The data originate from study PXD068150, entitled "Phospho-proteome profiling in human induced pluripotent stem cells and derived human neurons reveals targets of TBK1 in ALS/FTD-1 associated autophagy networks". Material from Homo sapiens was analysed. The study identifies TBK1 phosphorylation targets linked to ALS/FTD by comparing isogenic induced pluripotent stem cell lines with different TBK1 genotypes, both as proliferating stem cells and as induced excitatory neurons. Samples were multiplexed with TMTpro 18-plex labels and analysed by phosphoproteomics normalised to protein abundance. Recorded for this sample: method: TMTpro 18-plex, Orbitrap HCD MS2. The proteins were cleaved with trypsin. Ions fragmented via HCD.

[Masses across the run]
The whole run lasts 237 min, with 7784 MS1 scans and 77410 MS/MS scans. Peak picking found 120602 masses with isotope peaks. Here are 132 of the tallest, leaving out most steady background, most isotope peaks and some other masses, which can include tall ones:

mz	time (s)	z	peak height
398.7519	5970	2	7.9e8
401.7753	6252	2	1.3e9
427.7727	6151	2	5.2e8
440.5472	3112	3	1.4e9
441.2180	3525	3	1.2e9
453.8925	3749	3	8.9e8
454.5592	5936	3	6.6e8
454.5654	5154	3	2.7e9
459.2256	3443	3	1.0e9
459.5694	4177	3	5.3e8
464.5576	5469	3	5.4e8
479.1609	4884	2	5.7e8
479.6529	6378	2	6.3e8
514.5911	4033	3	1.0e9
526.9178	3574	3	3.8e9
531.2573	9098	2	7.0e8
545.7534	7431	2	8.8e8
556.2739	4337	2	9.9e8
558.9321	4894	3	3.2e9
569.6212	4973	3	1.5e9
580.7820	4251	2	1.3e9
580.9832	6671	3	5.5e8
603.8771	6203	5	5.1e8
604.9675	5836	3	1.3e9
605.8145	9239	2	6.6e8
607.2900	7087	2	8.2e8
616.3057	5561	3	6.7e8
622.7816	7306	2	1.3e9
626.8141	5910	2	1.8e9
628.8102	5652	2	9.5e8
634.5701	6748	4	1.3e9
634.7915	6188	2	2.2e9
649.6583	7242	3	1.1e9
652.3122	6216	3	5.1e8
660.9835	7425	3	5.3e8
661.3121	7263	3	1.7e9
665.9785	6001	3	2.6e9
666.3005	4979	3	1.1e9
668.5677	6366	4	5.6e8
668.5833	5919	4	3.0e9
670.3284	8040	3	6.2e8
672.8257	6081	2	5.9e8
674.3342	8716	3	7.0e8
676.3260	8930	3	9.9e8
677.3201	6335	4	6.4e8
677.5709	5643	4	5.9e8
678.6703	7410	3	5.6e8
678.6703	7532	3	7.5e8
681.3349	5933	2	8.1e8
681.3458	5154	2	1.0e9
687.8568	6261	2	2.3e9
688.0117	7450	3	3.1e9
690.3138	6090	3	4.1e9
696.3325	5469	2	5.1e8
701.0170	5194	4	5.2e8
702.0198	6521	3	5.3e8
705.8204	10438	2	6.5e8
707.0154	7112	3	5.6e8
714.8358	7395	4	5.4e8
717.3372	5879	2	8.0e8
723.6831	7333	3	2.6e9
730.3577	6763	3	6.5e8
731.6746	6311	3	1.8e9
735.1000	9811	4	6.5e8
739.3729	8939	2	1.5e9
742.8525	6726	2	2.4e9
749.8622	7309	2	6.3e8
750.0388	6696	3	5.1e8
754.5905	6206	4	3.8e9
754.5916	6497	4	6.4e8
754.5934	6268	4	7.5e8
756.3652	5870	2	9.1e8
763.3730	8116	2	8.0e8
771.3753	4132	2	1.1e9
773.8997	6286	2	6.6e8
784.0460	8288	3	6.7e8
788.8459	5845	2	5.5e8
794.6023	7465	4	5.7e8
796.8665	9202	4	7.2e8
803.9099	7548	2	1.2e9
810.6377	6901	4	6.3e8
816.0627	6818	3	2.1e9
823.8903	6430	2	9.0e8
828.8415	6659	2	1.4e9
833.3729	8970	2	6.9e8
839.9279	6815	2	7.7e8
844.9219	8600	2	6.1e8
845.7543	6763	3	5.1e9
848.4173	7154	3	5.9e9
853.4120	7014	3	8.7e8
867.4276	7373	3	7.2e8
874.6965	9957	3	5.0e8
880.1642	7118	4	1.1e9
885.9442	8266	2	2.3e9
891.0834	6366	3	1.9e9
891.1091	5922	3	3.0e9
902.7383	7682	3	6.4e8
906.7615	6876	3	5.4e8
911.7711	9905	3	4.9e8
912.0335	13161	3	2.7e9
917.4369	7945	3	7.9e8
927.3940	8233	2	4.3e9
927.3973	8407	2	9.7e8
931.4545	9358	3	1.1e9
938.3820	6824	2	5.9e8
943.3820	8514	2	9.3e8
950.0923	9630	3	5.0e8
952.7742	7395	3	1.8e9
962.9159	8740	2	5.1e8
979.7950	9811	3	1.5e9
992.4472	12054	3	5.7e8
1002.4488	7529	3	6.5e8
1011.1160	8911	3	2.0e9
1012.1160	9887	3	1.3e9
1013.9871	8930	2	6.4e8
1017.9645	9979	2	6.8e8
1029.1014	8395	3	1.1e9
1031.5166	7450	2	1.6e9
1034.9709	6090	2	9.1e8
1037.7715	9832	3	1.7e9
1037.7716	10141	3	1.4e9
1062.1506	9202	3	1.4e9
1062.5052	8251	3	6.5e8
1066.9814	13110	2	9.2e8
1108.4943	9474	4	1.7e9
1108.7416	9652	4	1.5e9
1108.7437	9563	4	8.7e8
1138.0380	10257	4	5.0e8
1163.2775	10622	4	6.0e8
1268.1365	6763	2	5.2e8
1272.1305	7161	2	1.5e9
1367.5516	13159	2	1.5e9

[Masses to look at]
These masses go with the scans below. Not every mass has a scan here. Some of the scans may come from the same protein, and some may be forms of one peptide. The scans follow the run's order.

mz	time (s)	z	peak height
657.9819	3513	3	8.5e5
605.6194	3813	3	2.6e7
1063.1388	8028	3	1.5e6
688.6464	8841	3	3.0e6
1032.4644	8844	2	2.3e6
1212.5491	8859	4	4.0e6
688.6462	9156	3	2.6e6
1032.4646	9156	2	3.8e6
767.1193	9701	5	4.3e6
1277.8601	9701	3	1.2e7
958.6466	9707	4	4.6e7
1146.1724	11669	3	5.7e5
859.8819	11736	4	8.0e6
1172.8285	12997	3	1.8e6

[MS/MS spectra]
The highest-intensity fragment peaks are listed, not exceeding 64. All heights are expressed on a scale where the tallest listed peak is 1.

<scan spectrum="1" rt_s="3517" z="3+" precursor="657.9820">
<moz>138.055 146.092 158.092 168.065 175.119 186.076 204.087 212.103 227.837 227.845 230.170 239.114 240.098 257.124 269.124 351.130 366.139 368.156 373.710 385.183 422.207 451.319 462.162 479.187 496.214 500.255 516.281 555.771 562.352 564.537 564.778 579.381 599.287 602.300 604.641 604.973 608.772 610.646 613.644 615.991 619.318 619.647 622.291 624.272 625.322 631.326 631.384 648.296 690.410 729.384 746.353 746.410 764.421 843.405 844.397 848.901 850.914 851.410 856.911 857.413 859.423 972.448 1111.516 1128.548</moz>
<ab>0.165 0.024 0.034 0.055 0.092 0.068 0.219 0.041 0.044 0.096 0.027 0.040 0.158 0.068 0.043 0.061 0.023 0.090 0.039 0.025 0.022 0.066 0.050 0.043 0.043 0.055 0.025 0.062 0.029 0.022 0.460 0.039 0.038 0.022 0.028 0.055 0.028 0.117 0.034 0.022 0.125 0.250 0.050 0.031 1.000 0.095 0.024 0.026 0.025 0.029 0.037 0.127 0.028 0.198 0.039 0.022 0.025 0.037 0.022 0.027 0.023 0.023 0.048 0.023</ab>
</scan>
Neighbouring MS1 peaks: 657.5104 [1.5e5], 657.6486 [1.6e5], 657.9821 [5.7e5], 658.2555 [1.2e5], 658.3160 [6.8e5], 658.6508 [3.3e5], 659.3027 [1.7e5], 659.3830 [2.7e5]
Proposed sequence: [TMTpro]-RTS[Phospho]N[Deamidated]ERPGSGQGQGR
Conf.: 60%
Close rivals: another sequence or form, probability 40%
Protein: Smad nuclear-interacting protein 1 (SNIP1, Q8TAD8), if the peptide is right
Assigned peaks:
* 158.092 = y1-17
* 175.119 = y1
* 373.710 = b4-98^2
* 422.207 = y9^2
* 500.255 = y10^2
* 516.281 = b6-98^2
* 555.771 = y11-18^2
* 564.778 = y11^2
* 602.300 = y6
* 622.291 = y12^2
* 625.322 = prec-98^3
* 631.384 = b3-98
* 746.353 = y8
* 746.410 = b4-98
* 843.405 = y9
* 1111.516 = b6-18
* 1128.548 = y11

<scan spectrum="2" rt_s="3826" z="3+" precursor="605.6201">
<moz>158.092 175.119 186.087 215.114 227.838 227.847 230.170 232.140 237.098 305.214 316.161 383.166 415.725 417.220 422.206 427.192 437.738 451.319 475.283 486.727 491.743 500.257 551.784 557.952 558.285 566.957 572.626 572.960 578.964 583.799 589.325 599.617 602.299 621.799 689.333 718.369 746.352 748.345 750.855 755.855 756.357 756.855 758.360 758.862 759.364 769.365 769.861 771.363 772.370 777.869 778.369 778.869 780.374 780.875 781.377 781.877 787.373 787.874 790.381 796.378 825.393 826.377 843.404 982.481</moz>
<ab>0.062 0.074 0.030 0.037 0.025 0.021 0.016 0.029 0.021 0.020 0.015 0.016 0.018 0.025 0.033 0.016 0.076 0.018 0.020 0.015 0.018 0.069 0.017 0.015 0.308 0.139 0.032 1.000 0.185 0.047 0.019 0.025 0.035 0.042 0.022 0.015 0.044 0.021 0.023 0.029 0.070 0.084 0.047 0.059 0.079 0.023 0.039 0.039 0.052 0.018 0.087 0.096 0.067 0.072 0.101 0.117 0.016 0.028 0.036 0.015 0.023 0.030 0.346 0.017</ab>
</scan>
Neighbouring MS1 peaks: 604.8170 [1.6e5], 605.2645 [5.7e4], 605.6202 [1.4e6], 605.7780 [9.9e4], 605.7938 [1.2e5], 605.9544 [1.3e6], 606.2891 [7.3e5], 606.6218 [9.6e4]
Proposed sequence: [TMTpro]-TS[Phospho]NERPGSGQGQGR
Conf.: 60%
Close rivals: [TMTpro]-T[Phospho]SNERPGSGQGQGR, probability 35%
Positional isomers that this scan does not fully resolve.
Protein: Smad nuclear-interacting protein 1 (SNIP1, Q8TAD8)
Assigned peaks for the leading candidate:
* 158.092 = y1-17
* 175.119 = y1
* 186.087 = GQ internal
* 215.114 = y2-17
* 232.140 = y2
* 305.214 = whole tag
* 417.220 = y4
* 422.206 = y9^2
* 427.192 = PGSGQ internal
* 437.738 = b5-98^2
* 475.283 = b2-98
* 486.727 = b5^2
* 491.743 = y10-17^2
* 500.257 = y10^2
* 558.285 = b8-98^2
* 572.960 = prec-98^3
* 589.325 = b3-98
* 599.617 = prec-18^3
* 602.299 = y6
* 621.799 = y12^2
* 689.333 = y7
* 718.369 = b4-98
* 746.352 = y8
* 825.393 = y9-18
* 826.377 = y9-17
* 843.404 = y9
* 982.481 = y10-17

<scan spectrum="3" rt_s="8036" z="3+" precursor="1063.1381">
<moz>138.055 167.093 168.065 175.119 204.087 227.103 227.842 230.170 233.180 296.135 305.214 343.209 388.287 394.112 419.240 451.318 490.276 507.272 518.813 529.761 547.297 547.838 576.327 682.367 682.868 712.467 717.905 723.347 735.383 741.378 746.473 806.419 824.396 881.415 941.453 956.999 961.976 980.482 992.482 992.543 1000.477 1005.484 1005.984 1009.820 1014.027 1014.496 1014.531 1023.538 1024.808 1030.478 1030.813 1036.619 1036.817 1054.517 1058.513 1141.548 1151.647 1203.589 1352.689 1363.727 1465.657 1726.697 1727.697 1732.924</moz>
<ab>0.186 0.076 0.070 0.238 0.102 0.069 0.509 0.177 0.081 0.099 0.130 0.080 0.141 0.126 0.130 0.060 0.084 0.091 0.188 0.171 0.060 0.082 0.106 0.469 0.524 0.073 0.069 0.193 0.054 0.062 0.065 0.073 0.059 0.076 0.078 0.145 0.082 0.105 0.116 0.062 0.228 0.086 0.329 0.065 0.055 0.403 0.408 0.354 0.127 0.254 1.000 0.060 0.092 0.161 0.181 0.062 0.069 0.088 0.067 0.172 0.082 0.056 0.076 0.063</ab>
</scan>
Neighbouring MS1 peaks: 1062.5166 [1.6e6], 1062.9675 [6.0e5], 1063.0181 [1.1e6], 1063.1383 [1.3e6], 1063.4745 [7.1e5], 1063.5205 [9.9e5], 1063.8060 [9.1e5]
Proposed sequence: [TMTpro]-SDTDTGVC[Carbamidomethyl]S[Phospho]GTDEDPDDK[TMTpro]NAPFR
Conf.: 70%
Close rivals: [TMTpro]-SDTDTGVC[Carbamidomethyl]SGT[Phospho]DEDPDDK[TMTpro]NAPFR, probability 25%
Positional isomers that this scan does not fully resolve.
Protein: WD repeat-containing protein 44 (WDR44, Q5JSH3)
Assigned peaks for the leading candidate:
* 175.119 = y1
* 305.214 = whole tag
* 419.240 = y3
* 490.276 = y4
* 507.272 = b2
* 518.813 = y6^2
* 576.327 = y7^2
* 682.367 = y9^2
* 682.868 = y9^2 isotope
* 723.347 = b4
* 824.396 = b5
* 881.415 = b6
* 980.482 = b7
* 1030.478 = prec-98^3
* 1036.619 = y6
* 1151.647 = y7
* 1363.727 = y9
* 1726.697 = b14-98
* 1727.697 = b14-98 isotope

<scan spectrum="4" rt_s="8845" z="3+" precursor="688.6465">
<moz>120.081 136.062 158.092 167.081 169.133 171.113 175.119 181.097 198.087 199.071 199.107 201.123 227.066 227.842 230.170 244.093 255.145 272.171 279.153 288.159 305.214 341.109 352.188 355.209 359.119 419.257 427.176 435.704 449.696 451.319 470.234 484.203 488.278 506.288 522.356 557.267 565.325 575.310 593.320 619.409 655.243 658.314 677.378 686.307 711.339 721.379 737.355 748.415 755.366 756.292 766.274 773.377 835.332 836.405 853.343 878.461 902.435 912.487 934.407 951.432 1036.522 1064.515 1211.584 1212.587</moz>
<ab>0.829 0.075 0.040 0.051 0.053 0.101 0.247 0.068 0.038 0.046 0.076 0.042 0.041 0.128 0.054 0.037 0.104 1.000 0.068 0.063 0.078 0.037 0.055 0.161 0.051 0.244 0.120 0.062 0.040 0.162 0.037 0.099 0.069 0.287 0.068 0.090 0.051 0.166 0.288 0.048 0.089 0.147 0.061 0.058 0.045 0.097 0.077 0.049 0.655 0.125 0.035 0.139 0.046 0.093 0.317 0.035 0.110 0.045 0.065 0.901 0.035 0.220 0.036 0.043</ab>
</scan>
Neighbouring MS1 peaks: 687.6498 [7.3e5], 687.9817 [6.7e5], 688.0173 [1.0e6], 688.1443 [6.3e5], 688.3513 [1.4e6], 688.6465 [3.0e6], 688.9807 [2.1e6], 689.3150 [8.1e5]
Proposed sequence: [TMTpro]-NSSQDDLFPTSDT[Phospho]PR
Conf.: 99%
Protein: RNA polymerase II-associated protein 3 (RPAP3, Q9H6T3)
Assigned peaks:
* 120.081 = imm(F)
* 158.092 = y1-17
* 171.113 = PT-28 internal
* 175.119 = y1
* 181.097 = PT-18 internal
* 199.107 = PT internal
* 244.093 = QD internal
* 255.145 = y2-17
* 272.171 = y2
* 305.214 = whole tag
* 355.209 = y3-98
* 359.119 = QDD internal
* 419.257 = b1
* 427.176 = y7^2
* 470.234 = y4-98
* 488.278 = b2-18
* 506.288 = b2
* 557.267 = y5-98
* 565.325 = a3
* 575.310 = b3-18
* 593.320 = b3
* 655.243 = y5
* 658.314 = y6-98
* 721.379 = b4
* 755.366 = y7-98
* 756.292 = y6
* 835.332 = y7-18
* 836.405 = b5
* 853.343 = y7
* 902.435 = y8-98
* 934.407 = b6-17
* 951.432 = b6
* 1036.522 = a7
* 1064.515 = b7
* 1211.584 = b8
* 1212.587 = b8 isotope

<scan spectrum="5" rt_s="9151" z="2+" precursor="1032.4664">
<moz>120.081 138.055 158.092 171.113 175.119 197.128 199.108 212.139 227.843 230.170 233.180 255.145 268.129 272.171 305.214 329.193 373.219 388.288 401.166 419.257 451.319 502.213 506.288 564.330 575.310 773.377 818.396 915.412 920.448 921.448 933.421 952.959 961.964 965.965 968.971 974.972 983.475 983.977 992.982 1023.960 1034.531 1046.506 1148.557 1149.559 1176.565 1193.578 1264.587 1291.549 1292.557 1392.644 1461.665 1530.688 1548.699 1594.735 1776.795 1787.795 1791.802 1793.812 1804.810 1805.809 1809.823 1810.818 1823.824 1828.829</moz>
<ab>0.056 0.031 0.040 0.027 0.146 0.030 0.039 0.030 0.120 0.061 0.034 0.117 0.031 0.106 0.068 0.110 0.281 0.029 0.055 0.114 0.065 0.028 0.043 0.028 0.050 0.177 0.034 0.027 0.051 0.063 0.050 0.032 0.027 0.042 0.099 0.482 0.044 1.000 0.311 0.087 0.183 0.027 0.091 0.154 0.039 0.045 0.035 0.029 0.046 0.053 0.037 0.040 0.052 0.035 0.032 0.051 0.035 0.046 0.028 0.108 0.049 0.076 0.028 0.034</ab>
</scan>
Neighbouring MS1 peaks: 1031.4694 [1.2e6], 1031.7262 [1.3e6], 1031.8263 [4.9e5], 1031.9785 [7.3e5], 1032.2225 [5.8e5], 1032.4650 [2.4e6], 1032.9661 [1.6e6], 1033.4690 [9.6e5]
Same neutral mass as scan 4, at another charge, but 5 min later. A modification may sit on another residue here, which would move the fragments between the two sites. The peaks in common include scan 4's b1, b2, y1 and y2.
Proposed sequence: [TMTpro]-NSS[Phospho]QDDLFPTSDTPR
Conf.: 98%
Protein: RNA polymerase II-associated protein 3 (RPAP3, Q9H6T3)
Assigned peaks:
* 120.081 = imm(F)
* 158.092 = y1-17
* 175.119 = y1
* 255.145 = y2-17
* 272.171 = y2
* 305.214 = whole tag
* 373.219 = y3
* 401.166 = PTSD internal
* 419.257 = b1
* 502.213 = PTSDT internal
* 506.288 = b2
* 575.310 = b3-98
* 773.377 = y7
* 818.396 = b5-98
* 920.448 = y8
* 933.421 = b6-98
* 983.475 = prec-98^2
* 1023.960 = prec-17^2
* 1046.506 = b7-98
* 1148.557 = y10
* 1193.578 = b8-98
* 1291.549 = b8
* 1292.557 = b8 isotope

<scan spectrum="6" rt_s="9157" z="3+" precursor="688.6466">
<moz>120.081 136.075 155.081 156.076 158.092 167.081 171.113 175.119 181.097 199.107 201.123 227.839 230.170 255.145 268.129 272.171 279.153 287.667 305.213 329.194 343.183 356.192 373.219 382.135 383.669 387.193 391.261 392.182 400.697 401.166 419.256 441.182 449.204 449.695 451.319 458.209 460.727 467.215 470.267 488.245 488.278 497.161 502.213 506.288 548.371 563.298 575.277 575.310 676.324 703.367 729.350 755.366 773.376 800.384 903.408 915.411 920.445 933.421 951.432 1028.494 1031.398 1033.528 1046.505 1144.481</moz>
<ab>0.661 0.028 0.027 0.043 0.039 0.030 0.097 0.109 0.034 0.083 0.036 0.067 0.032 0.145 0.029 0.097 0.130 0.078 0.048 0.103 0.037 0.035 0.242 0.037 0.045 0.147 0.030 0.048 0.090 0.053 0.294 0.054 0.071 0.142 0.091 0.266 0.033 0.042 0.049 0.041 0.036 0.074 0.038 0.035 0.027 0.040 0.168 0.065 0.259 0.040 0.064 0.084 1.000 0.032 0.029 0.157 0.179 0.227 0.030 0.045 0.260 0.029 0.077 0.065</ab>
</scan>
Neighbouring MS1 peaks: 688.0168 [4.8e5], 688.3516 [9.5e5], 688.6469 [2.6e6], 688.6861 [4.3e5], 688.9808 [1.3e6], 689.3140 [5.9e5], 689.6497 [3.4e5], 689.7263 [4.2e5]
Same neutral mass as scan 5, at another charge and at about the same time. Recurring here: that scan's b1, b2, y1, y2, y3, y7 and y8.
Proposed sequence: [TMTpro]-NSS[Phospho]QDDLFPTSDTPR
Conf.: 95%
Close rivals: [TMTpro]-NS[Phospho]SQDDLFPTSDTPR, probability 5%
Positional isomers that this scan does not fully resolve.
Protein: RNA polymerase II-associated protein 3 (RPAP3, Q9H6T3)
Assigned peaks for the leading candidate:
* 120.081 = imm(F)
* 158.092 = y1-17
* 171.113 = PT-28 internal
* 175.119 = y1
* 181.097 = PT-18 internal
* 199.107 = PT internal
* 255.145 = y2-17
* 272.171 = y2
* 305.213 = whole tag
* 356.192 = y3-17
* 373.219 = y3
* 387.193 = y7^2
* 391.261 = a1
* 401.166 = PTSD internal
* 419.256 = b1
* 460.727 = y8^2
* 488.245 = y4
* 488.278 = b2-18
* 502.213 = PTSDT internal
* 506.288 = b2
* 575.277 = y5
* 575.310 = b3-98
* 676.324 = y6
* 703.367 = b4-98
* 755.366 = y7-18
* 773.376 = y7
* 920.445 = y8
* 933.421 = b6-98
* 1031.398 = b6
* 1033.528 = y9
* 1046.505 = b7-98
* 1144.481 = b7

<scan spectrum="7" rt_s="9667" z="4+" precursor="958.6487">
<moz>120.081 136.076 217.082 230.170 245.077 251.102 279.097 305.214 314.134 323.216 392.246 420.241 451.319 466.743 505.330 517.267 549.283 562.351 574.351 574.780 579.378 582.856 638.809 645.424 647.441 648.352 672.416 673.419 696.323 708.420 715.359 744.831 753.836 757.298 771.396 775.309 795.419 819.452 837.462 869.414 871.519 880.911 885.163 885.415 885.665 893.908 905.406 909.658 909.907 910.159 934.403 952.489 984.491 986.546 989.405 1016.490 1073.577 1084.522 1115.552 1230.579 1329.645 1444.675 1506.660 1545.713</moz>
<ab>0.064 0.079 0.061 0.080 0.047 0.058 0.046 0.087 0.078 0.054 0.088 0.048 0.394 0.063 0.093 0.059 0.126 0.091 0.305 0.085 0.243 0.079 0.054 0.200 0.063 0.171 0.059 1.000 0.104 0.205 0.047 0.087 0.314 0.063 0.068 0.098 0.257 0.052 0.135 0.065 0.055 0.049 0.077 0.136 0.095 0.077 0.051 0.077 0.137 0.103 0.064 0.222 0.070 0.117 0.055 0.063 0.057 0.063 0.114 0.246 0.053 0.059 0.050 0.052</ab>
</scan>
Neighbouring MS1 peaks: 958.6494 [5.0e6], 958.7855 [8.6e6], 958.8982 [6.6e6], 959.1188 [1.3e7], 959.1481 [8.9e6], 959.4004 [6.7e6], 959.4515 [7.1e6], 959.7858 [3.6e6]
Proposed sequence: [TMTpro]-DEVFHTDQDDPS[Phospho]S[Phospho]S[Phospho]DDEGM[Oxidation]PYTRPVK[TMTpro]
Conf.: 70%
Close rivals: another sequence or form, probability 30%
Protein: WD repeat-containing protein 44 (WDR44, Q5JSH3), if the peptide is right
Assigned peaks:
* 120.081 = imm(F)
* 136.076 = imm(Y)
* 305.214 = whole tag
* 392.246 = a1
* 420.241 = b1
* 451.319 = y1
* 466.743 = b5^2
* 517.267 = b6^2
* 549.283 = b2
* 574.780 = b7^2
* 582.856 = y7^2
* 638.809 = b8^2
* 647.441 = y3
* 648.352 = b3
* 696.323 = b9^2
* 744.831 = b10-18^2
* 753.836 = b10^2
* 795.419 = b4
* 1506.660 = b10

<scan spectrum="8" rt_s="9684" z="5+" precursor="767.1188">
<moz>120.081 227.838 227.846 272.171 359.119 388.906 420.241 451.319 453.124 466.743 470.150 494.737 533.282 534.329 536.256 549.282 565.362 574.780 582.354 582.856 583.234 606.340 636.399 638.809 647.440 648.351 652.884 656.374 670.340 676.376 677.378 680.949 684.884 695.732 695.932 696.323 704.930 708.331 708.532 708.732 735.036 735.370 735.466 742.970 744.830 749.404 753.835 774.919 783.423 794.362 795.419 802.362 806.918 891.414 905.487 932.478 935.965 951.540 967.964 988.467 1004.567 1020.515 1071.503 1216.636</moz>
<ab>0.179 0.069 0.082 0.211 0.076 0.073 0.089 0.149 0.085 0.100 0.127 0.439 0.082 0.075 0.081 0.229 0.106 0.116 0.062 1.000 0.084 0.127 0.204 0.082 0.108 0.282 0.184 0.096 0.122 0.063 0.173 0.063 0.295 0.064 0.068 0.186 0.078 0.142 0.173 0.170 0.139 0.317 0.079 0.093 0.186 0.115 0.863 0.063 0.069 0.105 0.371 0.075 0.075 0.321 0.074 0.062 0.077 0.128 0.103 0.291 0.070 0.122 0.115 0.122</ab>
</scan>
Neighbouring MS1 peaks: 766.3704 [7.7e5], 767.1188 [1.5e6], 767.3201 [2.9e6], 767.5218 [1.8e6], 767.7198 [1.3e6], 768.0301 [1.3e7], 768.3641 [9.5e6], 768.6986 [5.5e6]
Proposed sequence: [TMTpro]-DEVFHTDQDDPS[Phospho]S[Phospho]S[Phospho]DDEGM[Oxidation]PYTRPVK[TMTpro]
Conf.: 95%
Protein: WD repeat-containing protein 44 (WDR44, Q5JSH3)
Assigned peaks:
* 120.081 = imm(F)
* 359.119 = DQD internal
* 388.906 = y7^3
* 420.241 = b1
* 451.319 = y1
* 466.743 = b5^2
* 534.329 = y6^2
* 549.282 = b2
* 574.780 = b7^2
* 582.856 = y7^2
* 638.809 = b8^2
* 647.440 = y3
* 648.351 = b3
* 652.884 = y9-64^2
* 656.374 = y8^2
* 676.376 = y9-17^2
* 684.884 = y9^2
* 696.323 = b9^2
* 744.830 = b10-18^2
* 749.404 = y10^2
* 753.835 = b10^2
* 774.919 = y11-64^2
* 795.419 = b4
* 802.362 = b11^2
* 806.918 = y11^2
* 932.478 = b5

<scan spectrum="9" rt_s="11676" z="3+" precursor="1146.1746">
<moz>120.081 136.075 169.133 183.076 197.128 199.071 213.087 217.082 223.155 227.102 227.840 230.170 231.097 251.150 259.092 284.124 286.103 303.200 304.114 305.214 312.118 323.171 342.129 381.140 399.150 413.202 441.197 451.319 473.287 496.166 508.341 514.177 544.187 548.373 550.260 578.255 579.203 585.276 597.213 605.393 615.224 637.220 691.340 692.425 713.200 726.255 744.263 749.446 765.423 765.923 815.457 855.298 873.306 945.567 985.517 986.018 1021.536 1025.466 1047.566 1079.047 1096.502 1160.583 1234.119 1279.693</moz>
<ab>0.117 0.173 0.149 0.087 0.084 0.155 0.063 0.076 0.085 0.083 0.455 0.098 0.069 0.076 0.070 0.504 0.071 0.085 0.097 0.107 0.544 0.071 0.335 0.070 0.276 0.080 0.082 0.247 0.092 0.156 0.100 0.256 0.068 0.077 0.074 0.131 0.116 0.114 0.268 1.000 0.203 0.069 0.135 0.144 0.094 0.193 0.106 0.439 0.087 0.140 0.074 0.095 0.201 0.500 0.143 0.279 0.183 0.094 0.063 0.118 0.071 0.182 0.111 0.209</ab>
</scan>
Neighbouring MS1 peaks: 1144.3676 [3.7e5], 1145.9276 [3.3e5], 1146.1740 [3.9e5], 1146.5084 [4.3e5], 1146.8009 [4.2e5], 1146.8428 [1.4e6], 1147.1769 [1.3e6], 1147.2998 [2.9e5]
Proposed sequence: [Acetyl]-AS[Phospho]ESDTEEFYDAPEDVHLGGGYPVGSPGK[TMTpro]
Conf.: 70%
Close rivals: [Acetyl]-ASES[Phospho]DTEEFYDAPEDVHLGGGYPVGSPGK[TMTpro], probability 25%
Positional isomers that this scan does not fully resolve.
Protein: WD repeat-containing protein 44 (WDR44, Q5JSH3)
Assigned peaks for the leading candidate:
* 120.081 = imm(F)
* 136.075 = imm(Y)
* 169.133 = PV-28 internal
* 183.076 = b2-98
* 197.128 = PV internal
* 199.071 = ES-18 internal
* 213.087 = TE-18 internal
* 217.082 = ES internal
* 223.155 = HL-28 internal
* 227.102 = PE internal
* 231.097 = TE internal
* 251.150 = HL internal
* 259.092 = EE internal
* 284.124 = DAP internal
* 286.103 = SDT-18 internal
* 303.200 = y3^2
* 304.114 = SDT internal
* 305.214 = whole tag
* 312.118 = b3-98
* 342.129 = PED internal
* 399.150 = b4-98
* 441.197 = PEDV internal
* 451.319 = y1
* 473.287 = y7^2
* 508.341 = y2
* 514.177 = b5-98
* 578.255 = PEDVH internal
* 605.393 = y3
* 615.224 = b6-98
* 691.340 = PEDVHL internal
* 692.425 = y4
* 713.200 = b6
* 744.263 = b7-98
* 749.446 = y5
* 765.423 = y13^2
* 765.923 = y13^2 isotope
* 873.306 = b8-98
* 945.567 = y7
* 985.517 = y17^2
* 986.018 = y17^2 isotope
* 1279.693 = y11

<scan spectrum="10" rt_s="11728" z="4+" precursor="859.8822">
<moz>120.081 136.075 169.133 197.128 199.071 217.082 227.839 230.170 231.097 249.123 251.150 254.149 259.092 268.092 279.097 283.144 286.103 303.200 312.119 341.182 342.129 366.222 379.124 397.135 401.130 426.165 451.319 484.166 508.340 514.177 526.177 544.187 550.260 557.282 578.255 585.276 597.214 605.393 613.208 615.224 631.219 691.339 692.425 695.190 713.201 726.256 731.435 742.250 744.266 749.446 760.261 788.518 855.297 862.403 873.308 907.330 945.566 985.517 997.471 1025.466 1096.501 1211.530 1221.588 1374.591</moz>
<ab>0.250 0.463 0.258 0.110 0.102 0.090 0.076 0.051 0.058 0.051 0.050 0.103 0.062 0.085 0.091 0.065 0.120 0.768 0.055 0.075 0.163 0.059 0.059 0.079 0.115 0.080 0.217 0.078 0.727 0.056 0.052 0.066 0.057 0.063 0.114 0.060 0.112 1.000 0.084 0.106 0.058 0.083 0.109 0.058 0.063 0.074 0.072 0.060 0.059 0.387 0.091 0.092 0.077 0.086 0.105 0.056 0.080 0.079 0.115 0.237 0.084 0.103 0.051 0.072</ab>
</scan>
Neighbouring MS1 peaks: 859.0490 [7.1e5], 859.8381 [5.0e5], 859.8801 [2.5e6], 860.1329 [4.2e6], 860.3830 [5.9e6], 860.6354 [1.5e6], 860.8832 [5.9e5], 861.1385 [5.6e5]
Proposed sequence: [Acetyl]-AS[Phospho]ESDTEEFYDAPEDVHLGGGYPVGSPGK[TMTpro]
Conf.: 55%
Close rivals: [Acetyl]-ASES[Phospho]DTEEFYDAPEDVHLGGGYPVGSPGK[TMTpro], probability 30%
Positional isomers that this scan does not fully resolve.
Protein: WD repeat-containing protein 44 (WDR44, Q5JSH3)
Assigned peaks for the leading candidate:
* 120.081 = imm(F)
* 136.075 = imm(Y)
* 169.133 = PV-28 internal
* 197.128 = PV internal
* 199.071 = ES-18 internal
* 217.082 = ES internal
* 231.097 = TE internal
* 251.150 = HL internal
* 254.149 = PVG internal
* 259.092 = EE internal
* 279.097 = YD internal
* 303.200 = y3^2
* 312.119 = b3-98
* 341.182 = PVGS internal
* 342.129 = PED internal
* 366.222 = y5-18^2
* 426.165 = FYD internal
* 451.319 = y1
* 508.340 = y2
* 514.177 = b5-98
* 578.255 = PEDVH internal
* 605.393 = y3
* 615.224 = b6-98
* 691.339 = PEDVHL internal
* 692.425 = y4
* 695.190 = b6-18
* 713.201 = b6
* 731.435 = y5-18
* 744.266 = b7-98
* 749.446 = y5
* 873.308 = b8-98
* 945.566 = y7
* 985.517 = y17^2

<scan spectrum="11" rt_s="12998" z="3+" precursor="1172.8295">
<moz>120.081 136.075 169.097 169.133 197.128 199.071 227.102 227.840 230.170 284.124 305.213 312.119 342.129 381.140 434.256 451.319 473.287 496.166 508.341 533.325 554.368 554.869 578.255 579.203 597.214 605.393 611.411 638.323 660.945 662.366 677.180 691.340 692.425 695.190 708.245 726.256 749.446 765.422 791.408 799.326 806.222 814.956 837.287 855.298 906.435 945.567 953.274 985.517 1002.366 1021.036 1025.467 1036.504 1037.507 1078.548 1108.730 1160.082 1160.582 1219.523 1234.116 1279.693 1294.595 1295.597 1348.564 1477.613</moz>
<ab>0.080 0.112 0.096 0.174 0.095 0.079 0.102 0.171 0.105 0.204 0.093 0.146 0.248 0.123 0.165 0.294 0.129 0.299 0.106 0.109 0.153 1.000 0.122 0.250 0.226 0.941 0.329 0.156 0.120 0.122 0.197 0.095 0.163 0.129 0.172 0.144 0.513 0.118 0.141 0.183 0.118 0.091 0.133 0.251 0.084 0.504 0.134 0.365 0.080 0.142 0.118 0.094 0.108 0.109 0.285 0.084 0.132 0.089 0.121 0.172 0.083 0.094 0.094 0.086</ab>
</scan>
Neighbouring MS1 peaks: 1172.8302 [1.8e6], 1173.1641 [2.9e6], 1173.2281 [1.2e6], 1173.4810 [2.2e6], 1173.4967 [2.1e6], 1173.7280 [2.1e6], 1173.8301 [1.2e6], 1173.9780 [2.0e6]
Proposed sequence: [Acetyl]-AS[Phospho]ES[Phospho]DTEEFYDAPEDVHLGGGYPVGSPGK[TMTpro]
Conf.: 45%
Close rivals: [Acetyl]-AS[Phospho]ESDT[Phospho]EEFYDAPEDVHLGGGYPVGSPGK[TMTpro], probability 35%; [Acetyl]-ASES[Phospho]DT[Phospho]EEFYDAPEDVHLGGGYPVGSPGK[TMTpro], probability 20%
Positional isomers that this scan does not fully resolve.
Protein: WD repeat-containing protein 44 (WDR44, Q5JSH3)
Assigned peaks for the leading candidate:
* 120.081 = imm(F)
* 136.075 = imm(Y)
* 284.124 = DAP internal
* 305.213 = whole tag
* 312.119 = b3-98
* 342.129 = PED internal
* 451.319 = y1
* 473.287 = y7^2
* 508.341 = y2
* 578.255 = PEDVH internal
* 605.393 = y3
* 691.340 = PEDVHL internal
* 692.425 = y4
* 695.190 = b6-98
* 749.446 = y5
* 765.422 = y13^2
* 814.956 = y14^2
* 945.567 = y7
* 953.274 = b8-98
* 985.517 = y17^2
* 1021.036 = y18^2
* 1078.548 = y19^2
* 1160.082 = y20^2
* 1160.582 = y20^2 isotope
* 1279.693 = y11

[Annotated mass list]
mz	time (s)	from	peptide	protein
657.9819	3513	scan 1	[TMTpro]-RTS[Phospho]N[Deamidated]ERPGSGQGQGR (uncertain)	SNIP1, if the peptide is right
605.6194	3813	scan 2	[TMTpro]-TS[Phospho]NERPGSGQGQGR (site uncertain)	SNIP1
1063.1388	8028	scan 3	[TMTpro]-SDTDTGVC[Carbamidomethyl]S[Phospho]GTDEDPDDK[TMTpro]NAPFR (site uncertain)	WDR44
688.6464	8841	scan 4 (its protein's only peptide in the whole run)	[TMTpro]-NSSQDDLFPTSDT[Phospho]PR	RPAP3 (rests on one peptide)
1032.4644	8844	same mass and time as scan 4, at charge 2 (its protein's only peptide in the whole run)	[TMTpro]-NSSQDDLFPTSDT[Phospho]PR	RPAP3 (rests on one peptide)
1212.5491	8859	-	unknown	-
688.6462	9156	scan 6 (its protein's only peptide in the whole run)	[TMTpro]-NSS[Phospho]QDDLFPTSDTPR (site uncertain)	RPAP3 (rests on one peptide)
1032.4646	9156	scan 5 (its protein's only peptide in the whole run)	[TMTpro]-NSS[Phospho]QDDLFPTSDTPR	RPAP3 (rests on one peptide)
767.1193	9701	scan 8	[TMTpro]-DEVFHTDQDDPS[Phospho]S[Phospho]S[Phospho]DDEGM[Oxidation]PYTRPVK[TMTpro]	WDR44
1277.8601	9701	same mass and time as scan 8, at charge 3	[TMTpro]-DEVFHTDQDDPS[Phospho]S[Phospho]S[Phospho]DDEGM[Oxidation]PYTRPVK[TMTpro]	WDR44
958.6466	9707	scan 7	[TMTpro]-DEVFHTDQDDPS[Phospho]S[Phospho]S[Phospho]DDEGM[Oxidation]PYTRPVK[TMTpro] (uncertain)	WDR44, if the peptide is right
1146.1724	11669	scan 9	[Acetyl]-AS[Phospho]ESDTEEFYDAPEDVHLGGGYPVGSPGK[TMTpro] (site uncertain)	WDR44
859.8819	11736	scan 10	[Acetyl]-AS[Phospho]ESDTEEFYDAPEDVHLGGGYPVGSPGK[TMTpro] (site uncertain)	WDR44
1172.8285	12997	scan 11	[Acetyl]-AS[Phospho]ES[Phospho]DTEEFYDAPEDVHLGGGYPVGSPGK[TMTpro] (site uncertain)	WDR44

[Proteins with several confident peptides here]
- Scans 3, 8, 9, 10 and 11: 3 peptides of WD repeat-containing protein 44 (WDR44, Q5JSH3). These scans cover residues 2-30, 459-484 and 574-596 of its 913 residues. Scan 7 may belong here too.